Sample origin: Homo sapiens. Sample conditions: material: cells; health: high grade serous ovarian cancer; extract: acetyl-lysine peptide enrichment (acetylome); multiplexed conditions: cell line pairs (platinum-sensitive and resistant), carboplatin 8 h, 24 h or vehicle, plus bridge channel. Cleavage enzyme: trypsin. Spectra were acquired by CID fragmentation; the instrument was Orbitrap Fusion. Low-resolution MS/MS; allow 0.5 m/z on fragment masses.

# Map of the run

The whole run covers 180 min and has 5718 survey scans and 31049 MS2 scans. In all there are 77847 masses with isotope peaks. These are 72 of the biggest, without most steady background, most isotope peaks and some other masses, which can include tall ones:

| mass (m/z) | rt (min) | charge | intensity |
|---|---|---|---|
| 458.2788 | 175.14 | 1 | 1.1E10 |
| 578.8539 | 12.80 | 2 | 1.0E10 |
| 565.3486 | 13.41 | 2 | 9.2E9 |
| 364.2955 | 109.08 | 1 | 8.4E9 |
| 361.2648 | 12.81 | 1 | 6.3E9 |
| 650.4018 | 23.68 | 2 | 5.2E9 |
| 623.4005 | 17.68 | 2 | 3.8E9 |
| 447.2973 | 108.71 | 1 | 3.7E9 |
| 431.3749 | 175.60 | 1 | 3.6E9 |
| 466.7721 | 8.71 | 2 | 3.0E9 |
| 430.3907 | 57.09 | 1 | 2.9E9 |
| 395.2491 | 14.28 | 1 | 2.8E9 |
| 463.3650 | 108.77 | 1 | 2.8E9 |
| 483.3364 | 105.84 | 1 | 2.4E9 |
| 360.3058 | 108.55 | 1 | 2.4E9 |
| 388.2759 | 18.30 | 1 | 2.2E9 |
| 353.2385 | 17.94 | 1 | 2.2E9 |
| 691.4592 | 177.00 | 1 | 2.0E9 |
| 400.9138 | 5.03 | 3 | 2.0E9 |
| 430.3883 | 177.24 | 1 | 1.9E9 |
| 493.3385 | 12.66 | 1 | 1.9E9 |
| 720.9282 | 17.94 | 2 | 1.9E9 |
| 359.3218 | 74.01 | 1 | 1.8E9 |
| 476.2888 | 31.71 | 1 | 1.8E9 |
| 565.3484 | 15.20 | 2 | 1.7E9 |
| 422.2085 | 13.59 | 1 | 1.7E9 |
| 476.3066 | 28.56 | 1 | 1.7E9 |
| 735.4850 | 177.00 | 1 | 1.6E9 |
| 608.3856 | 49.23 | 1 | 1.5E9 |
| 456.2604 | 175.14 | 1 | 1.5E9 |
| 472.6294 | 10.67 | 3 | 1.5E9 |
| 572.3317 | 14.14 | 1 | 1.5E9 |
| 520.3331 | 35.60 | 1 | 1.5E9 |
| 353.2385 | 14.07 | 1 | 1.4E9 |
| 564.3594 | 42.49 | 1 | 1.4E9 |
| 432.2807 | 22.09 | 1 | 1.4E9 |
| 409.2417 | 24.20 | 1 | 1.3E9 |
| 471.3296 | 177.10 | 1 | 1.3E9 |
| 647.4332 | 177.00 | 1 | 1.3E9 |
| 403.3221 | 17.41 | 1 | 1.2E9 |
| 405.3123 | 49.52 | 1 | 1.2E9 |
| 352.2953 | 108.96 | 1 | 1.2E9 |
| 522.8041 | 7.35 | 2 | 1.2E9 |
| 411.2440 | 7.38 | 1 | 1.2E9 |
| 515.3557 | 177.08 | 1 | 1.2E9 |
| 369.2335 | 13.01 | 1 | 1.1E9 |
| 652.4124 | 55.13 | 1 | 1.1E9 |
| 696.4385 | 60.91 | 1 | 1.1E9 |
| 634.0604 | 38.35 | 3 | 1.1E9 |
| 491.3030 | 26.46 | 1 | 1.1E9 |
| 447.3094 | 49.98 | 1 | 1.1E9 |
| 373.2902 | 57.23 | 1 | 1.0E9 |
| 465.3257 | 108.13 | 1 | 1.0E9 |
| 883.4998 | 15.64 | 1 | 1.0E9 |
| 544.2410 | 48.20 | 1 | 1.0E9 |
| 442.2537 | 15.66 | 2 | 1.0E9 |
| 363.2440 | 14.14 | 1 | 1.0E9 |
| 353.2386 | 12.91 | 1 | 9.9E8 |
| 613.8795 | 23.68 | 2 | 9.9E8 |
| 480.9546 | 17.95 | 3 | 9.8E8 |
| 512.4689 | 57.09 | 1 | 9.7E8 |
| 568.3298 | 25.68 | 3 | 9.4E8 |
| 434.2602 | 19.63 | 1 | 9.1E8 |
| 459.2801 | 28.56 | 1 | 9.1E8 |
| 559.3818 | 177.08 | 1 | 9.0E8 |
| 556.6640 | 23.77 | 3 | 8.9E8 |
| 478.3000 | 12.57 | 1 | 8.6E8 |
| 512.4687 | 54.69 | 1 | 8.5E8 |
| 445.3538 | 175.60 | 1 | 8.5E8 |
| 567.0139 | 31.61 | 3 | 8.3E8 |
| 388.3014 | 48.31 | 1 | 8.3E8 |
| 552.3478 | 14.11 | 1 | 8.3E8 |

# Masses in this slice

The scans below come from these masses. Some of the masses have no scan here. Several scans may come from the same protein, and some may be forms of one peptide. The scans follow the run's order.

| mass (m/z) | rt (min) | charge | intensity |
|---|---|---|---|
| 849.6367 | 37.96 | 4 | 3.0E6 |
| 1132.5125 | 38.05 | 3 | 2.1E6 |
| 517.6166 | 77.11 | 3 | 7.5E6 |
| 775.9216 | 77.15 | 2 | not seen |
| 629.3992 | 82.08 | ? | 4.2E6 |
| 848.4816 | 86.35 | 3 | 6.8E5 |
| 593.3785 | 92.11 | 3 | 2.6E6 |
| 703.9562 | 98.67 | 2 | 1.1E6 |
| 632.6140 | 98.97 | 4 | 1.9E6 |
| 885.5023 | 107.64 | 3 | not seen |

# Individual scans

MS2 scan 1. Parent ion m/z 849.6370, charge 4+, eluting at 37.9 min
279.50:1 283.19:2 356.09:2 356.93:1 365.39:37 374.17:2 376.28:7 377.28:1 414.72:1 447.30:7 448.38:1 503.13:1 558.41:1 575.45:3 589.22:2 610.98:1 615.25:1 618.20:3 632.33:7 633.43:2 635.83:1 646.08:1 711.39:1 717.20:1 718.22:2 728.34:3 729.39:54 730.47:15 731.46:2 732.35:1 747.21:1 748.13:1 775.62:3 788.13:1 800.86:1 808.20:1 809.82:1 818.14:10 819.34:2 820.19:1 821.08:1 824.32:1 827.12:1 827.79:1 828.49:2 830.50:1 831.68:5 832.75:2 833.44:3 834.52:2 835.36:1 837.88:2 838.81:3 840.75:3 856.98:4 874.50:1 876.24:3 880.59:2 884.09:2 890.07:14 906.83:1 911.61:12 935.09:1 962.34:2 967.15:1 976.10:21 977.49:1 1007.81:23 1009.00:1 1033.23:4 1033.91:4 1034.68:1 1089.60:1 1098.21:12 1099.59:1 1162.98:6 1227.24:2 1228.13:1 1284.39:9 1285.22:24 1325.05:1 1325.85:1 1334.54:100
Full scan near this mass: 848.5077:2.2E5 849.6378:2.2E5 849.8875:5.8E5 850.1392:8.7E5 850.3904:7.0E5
Peak identities: 376.28 y1 +K(tmt), 447.30 y2 +A, 575.45 y3 +Q, 632.33 y4 +G, 729.39 y5 +P, 365.39 y5 2+, 962.34 b6, 911.61 b11 2+, 976.10 b12 2+ +E, 1033.91 b13 2+ +D, 1098.21 b14 2+ +E, 1227.24 b16 2+ +EE, 1284.39 b17 2+ +D, 1334.54 b18 2+ +V, 377.28 y1 13C, 448.38 y2 13C, 633.43 y4 13C, 730.47 y5 13C
Ranked matches: {"(tmt)-DEDEEDEEDK(tmt)EEDEEEDVPGQAK(tmt)": "99%"}
From: Calreticulin (CALR, P27797)

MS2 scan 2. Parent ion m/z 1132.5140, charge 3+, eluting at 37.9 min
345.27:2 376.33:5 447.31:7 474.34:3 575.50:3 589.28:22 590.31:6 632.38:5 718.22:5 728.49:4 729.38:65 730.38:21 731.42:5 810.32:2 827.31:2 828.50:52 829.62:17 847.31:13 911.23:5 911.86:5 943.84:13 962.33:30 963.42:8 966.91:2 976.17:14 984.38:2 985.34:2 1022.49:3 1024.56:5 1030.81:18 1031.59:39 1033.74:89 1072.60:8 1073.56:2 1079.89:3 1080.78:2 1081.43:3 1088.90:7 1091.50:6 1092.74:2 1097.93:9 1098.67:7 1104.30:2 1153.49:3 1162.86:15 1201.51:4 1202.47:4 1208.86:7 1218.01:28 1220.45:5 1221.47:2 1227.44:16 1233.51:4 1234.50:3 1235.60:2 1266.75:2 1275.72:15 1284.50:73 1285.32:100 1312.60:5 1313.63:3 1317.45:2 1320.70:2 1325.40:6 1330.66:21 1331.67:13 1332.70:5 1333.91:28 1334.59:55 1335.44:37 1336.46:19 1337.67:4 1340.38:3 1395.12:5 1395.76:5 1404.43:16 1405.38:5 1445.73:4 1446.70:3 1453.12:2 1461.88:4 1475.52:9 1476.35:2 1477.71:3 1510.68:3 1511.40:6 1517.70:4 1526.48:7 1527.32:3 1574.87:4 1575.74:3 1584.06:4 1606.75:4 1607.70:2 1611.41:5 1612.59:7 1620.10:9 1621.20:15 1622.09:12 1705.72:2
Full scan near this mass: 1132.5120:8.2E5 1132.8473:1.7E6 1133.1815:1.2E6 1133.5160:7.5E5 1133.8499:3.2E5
Same neutral mass as scan 1, at another charge and at about the same time. Shared peaks include scan 1's b14 2+, b16 2+, b17 2+, y1, y2, y3, y4 and y5.
Peak identities: 376.33 y1 +K(tmt), 447.31 y2 +A, 575.50 y3 +Q, 632.38 y4 +G, 729.38 y5 +P, 828.50 y6 +V, 1072.60 y8 +ED, 1330.66 y10 +EE, 1445.73 y11 +D, 1574.87 y12 +E, 1030.81 y14 2+ +K(tmt)E, 1404.43 y20 2+, 1461.88 y21 2+ +D, 345.27 b1 +(tmt)-D, 474.34 b2 +E, 589.28 b3 +D, 718.22 b4 +E, 847.31 b5 +E, 962.33 b6 +D, 1091.50 b7 +E, 1220.45 b8 +E, 976.17 b12 2+, 1033.74 b13 2+ +D, 1097.93 b14 2+ +E, 1162.86 b15 2+ +E, 1227.44 b16 2+ +E, 1284.50 b17 2+ +D, 1333.91 b18 2+ +V, 1475.52 b21 2+ +PGQ, 1510.68 b22 2+ +A, 1312.60 y10-H2O, 1317.45 b9-H2O, 1218.01 b16-H2O 2+ or y17 2+, 590.31 b3 13C, 730.38 y5 13C, 829.62 y6 13C, 963.42 b6 13C, 1073.56 y8 13C, 1221.47 b8 13C, 1331.67 y10 13C, 1446.70 y11 13C, 1575.74 y12 13C
Ranked matches: {"(tmt)-DEDEEDEEDK(tmt)EEDEEEDVPGQAK(tmt)": "99%"}
From: Calreticulin (CALR, P27797)

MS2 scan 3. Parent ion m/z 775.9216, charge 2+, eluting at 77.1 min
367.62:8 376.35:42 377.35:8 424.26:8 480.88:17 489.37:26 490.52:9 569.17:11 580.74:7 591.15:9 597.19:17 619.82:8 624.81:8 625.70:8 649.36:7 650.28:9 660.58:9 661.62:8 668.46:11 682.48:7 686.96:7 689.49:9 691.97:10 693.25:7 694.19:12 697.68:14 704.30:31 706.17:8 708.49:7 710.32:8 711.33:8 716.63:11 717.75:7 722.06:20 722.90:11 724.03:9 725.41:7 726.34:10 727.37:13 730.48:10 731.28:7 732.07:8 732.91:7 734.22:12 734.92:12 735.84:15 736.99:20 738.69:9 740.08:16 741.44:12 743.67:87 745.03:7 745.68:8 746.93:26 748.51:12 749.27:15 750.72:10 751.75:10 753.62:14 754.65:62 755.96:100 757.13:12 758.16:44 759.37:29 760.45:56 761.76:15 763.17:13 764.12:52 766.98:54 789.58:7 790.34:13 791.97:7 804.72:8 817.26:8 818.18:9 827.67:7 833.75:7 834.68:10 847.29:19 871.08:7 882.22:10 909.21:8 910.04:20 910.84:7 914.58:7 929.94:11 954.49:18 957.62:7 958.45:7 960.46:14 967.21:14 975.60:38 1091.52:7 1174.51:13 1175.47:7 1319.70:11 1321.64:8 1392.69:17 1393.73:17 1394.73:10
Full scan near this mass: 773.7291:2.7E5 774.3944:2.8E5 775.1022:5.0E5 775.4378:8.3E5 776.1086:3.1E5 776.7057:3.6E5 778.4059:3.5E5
Peak identities: 591.15 y5, 704.30 y6 +I, 817.26 y7 +I, 954.49 y8 +H, 1174.51 y10 +GY, 597.19 b3 +(tmt)-FGY, 734.22 b4 +H, 847.29 b5 +I, 960.46 b6 +I, 1091.52 b7 +M, 1319.70 b9 +VE, 569.17 a3, 706.17 a4, 766.98 p-H2O 2+, 1175.47 y10 13C
Ranked matches: {"(tmt)-FGYHIIMVEGR": "90%"}
From: Peptidyl-prolyl cis-trans isomerase NIMA-interacting 4 (PIN4, Q9Y237)

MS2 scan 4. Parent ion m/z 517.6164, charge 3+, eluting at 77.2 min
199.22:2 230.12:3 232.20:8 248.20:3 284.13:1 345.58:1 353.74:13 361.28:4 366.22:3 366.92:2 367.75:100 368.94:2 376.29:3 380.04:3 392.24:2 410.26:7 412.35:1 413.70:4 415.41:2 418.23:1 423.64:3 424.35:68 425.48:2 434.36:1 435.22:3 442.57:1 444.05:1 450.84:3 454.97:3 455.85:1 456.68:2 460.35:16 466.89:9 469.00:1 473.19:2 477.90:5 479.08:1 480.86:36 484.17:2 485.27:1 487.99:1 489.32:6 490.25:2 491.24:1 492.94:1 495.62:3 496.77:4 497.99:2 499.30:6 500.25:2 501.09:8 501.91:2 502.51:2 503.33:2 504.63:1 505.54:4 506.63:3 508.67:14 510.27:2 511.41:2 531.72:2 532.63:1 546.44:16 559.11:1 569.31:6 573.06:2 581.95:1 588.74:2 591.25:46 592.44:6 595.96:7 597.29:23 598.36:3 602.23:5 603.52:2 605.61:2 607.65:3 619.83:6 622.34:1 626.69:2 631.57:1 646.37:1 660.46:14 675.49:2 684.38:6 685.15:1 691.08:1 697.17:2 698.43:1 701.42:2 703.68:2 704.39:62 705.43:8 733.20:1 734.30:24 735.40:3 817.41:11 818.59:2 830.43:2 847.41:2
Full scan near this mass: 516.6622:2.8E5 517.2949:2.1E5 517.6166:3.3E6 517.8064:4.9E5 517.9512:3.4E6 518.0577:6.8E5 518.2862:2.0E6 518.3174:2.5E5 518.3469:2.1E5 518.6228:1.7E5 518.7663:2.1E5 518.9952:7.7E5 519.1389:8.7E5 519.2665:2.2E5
The same neutral mass as scan 3, in a different charge state and at about the same time. The peaks in common include that scan's b3, b4, b5, y5, y6 and y7.
Peak identities: 232.20 y2 +GR, 361.28 y3 +E, 460.35 y4 +V, 591.25 y5 +M, 704.39 y6 +I, 817.41 y7 +I, 477.90 y8 2+ +H, 597.29 b3 +(tmt)-FGY, 734.30 b4 +H, 367.75 b4 2+, 847.41 b5 +I, 424.35 b5 2+, 480.86 b6 2+ +I, 546.44 b7 2+ +M, 660.46 b9 2+ +VE, 569.31 a3, 592.44 y5 13C, 598.36 b3 13C, 705.43 y6 13C, 735.40 b4 13C, 818.59 y7 13C
Ranked matches: {"(tmt)-FGYHIIMVEGR": "99%"}
From: Peptidyl-prolyl cis-trans isomerase NIMA-interacting 4 (PIN4, Q9Y237)

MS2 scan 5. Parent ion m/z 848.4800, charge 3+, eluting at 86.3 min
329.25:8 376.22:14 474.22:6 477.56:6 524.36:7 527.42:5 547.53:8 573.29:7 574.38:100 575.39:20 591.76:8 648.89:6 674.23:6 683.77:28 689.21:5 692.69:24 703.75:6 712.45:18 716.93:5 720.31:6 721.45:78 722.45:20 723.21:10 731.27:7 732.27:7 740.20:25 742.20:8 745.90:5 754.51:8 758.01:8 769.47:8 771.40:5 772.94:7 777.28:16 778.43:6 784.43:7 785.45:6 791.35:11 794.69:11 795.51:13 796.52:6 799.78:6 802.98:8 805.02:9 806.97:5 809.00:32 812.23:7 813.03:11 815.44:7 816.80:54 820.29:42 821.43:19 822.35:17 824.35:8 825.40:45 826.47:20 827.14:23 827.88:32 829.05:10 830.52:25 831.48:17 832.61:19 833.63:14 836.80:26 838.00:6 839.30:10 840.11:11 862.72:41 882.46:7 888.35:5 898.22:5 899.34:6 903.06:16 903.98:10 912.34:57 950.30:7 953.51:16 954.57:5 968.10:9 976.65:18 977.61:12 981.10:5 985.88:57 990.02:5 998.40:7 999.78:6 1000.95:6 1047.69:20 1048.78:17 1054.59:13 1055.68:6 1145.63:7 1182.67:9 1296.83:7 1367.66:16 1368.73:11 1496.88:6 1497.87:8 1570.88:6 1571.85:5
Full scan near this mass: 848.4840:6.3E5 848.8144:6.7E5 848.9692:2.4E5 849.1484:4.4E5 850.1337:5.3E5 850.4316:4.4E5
Peak identities: 376.22 y1 +K(tmt), 574.38 y3 +PT, 721.45 y4 +M(ox), 1047.69 y7 +GK(ac)V, 524.36 y7 2+, 716.93 y11 2+, 712.45 b5, 825.40 b6 +I, 882.46 b7 +G, 953.51 b8 +A, 1054.59 b9 +T, 1182.67 b11 +GA, 1296.83 b12 +N, 648.89 b12 2+, 692.69 b13 2+ +S, 1496.88 b14 +L, 862.72 b16 2+ +GK(ac), 912.34 b17 2+ +V, 985.88 b18 2+ +M(ox), 740.20 b14-H2O 2+, 903.06 b17-H2O 2+, 976.65 b18-H2O 2+, 575.39 y3 13C, 722.45 y4 13C, 826.47 b6 13C, 954.57 b8 13C, 1055.68 b9 13C
Ranked matches: {"(tmt)-ASPNLIGATGANSLGK(ac)VM(ox)PTK(tmt)": "99%"}
From: Myocyte-specific enhancer factor 2A (MEF2A, Q02078)

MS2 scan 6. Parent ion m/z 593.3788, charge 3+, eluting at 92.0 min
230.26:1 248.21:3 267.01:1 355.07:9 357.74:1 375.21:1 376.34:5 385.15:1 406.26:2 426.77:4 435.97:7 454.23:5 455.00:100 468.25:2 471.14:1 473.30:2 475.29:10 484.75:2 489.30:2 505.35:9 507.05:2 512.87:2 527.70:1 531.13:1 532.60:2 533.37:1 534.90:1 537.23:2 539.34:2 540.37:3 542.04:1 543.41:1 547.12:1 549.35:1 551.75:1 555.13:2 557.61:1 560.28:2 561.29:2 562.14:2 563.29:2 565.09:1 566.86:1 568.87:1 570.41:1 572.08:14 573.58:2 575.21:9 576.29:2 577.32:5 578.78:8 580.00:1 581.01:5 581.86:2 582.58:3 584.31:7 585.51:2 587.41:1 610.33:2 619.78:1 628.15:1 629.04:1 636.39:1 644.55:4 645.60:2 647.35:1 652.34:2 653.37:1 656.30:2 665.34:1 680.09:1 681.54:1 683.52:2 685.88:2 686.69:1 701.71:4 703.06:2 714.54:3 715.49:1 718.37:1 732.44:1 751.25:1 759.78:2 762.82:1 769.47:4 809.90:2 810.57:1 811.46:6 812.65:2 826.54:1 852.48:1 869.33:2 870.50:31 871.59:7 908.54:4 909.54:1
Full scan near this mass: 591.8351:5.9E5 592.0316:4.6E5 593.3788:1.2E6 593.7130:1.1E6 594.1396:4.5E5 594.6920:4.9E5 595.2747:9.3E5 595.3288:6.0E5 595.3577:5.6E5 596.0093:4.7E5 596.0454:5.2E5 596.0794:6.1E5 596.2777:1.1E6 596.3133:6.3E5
Peak identities: 376.34 y1 +K(tmt), 714.54 y4 +PAK(ac), 811.46 y5 +P, 908.54 y6 +P, 455.00 y6 2+, 505.35 y7 2+ +T, 656.30 b4, 769.47 b5 +I, 870.50 b6 +T, 454.23 b2-H2O, 426.77 b6-H2O 2+, 475.29 b7-H2O 2+, 715.49 y4 13C, 812.65 y5 13C, 871.59 b6 13C, 909.54 y6 13C
Ranked matches: {"(tmt)-LEAIITPPPAK(ac)K(tmt)": "99%"}
From: Core histone macro-H2A.1 (MACROH2A1, O75367)

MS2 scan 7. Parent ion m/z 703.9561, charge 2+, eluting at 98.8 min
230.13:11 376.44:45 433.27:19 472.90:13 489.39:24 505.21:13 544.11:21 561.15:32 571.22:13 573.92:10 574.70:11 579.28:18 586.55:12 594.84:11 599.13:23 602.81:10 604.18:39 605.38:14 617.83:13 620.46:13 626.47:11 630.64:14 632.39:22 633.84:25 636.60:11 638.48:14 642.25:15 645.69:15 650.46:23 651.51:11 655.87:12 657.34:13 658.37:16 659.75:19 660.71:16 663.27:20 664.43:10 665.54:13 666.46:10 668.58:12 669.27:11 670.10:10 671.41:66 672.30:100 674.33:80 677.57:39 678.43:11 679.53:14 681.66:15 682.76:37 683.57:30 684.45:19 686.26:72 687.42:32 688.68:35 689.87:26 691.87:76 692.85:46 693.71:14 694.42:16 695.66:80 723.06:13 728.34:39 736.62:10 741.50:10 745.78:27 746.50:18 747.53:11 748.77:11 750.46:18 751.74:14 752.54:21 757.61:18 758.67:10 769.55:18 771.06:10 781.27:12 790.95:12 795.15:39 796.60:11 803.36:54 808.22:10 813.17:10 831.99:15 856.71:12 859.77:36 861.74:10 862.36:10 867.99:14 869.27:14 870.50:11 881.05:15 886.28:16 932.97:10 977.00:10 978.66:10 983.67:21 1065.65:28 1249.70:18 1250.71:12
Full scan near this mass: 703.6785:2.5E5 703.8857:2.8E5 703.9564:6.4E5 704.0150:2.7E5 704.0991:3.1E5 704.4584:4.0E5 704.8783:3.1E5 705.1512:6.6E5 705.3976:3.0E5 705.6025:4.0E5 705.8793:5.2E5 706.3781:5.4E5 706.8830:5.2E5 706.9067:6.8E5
Peak identities: 750.46 y6, 657.34 b4, 752.54 b5-H2O
Ranked matches: {"(tmt)-ISNLIVLHLR": "45%"}
From: DNA replication licensing factor MCM6 (MCM6, Q14566), if the peptide is right

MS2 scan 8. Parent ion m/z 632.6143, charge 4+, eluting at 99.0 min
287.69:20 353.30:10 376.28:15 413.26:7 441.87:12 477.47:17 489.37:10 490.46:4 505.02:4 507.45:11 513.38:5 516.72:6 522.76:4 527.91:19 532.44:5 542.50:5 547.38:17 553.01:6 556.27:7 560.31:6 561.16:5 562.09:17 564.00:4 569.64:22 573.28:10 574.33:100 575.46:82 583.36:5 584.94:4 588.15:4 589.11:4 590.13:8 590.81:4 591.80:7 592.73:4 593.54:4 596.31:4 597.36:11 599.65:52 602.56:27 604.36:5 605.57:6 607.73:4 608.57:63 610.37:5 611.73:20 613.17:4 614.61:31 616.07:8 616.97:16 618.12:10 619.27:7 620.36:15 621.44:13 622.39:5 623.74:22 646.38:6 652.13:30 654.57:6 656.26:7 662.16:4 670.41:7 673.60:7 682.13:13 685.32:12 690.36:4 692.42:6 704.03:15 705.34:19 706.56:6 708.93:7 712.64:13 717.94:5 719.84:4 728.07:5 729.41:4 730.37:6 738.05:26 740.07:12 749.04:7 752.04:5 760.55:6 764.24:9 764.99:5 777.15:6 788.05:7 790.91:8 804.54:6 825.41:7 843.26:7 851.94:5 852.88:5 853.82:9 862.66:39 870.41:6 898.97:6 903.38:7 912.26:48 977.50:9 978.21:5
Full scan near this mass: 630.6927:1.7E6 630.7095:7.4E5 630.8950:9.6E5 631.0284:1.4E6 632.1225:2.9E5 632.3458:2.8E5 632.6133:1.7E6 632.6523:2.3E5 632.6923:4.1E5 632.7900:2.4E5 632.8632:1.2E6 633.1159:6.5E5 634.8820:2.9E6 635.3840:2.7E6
Relative to scan 5, the neutral mass is about 15.99 Da lighter. The peaks in common include that scan's b6, b16 2+, b17 2+, y1 and y3. Moved by the same mass, divided by the ion's charge: scan 5's b18 2+ to 977.50, y4 to 705.34.
Peak identities: 376.28 y1 +K(tmt), 477.47 y2 +T, 574.33 y3 +P, 287.69 y3 2+, 705.34 y4 +M, 353.30 y4 2+, 804.54 y5 +V, 825.41 b6, 862.66 b16 2+, 912.26 b17 2+ +V, 977.50 b18 2+ +M, 547.38 b10-H2O 2+, 740.07 b14-H2O 2+
Ranked matches: {"(tmt)-ASPNLIGATGANSLGK(ac)VMPTK(tmt)": "99%"}
From: Myocyte-specific enhancer factor 2A (MEF2A, Q02078)

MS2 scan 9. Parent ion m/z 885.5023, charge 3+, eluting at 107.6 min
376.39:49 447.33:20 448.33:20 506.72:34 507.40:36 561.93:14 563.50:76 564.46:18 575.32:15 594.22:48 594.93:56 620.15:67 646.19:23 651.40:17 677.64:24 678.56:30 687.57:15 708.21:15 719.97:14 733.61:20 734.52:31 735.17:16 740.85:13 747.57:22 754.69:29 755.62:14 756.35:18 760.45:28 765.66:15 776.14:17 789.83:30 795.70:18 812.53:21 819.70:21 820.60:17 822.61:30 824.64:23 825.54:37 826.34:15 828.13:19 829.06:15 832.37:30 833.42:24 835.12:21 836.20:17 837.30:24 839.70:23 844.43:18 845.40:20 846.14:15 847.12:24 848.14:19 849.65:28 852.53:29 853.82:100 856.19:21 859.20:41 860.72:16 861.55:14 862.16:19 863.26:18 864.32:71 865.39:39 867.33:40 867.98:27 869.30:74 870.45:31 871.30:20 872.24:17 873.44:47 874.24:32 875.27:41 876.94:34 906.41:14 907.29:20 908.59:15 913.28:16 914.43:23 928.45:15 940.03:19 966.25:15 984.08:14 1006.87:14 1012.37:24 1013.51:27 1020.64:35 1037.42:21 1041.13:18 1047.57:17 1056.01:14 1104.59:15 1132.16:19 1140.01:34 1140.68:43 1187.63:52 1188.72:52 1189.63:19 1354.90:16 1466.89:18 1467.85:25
Peak identities: no ion series assigned
Ranked matches: no peptide assigned

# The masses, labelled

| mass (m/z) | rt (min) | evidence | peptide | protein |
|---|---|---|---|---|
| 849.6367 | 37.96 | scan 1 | (tmt)-DEDEEDEEDK(tmt)EEDEEEDVPGQAK(tmt) | CALR |
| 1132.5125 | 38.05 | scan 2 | (tmt)-DEDEEDEEDK(tmt)EEDEEEDVPGQAK(tmt) | CALR |
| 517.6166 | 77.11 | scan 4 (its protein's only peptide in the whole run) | (tmt)-FGYHIIMVEGR | PIN4 (rests on one peptide) |
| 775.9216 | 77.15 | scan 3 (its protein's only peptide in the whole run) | (tmt)-FGYHIIMVEGR | PIN4 (rests on one peptide) |
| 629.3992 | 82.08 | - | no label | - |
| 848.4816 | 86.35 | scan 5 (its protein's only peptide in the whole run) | (tmt)-ASPNLIGATGANSLGK(ac)VM(ox)PTK(tmt) | MEF2A (rests on one peptide) |
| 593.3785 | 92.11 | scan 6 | (tmt)-LEAIITPPPAK(ac)K(tmt) | MACROH2A1 |
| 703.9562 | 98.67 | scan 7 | (tmt)-ISNLIVLHLR (only a guess) | MCM6, if the peptide is right |
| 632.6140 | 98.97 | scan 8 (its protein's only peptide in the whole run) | (tmt)-ASPNLIGATGANSLGK(ac)VMPTK(tmt) | MEF2A (rests on one peptide) |
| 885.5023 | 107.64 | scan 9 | no label | - |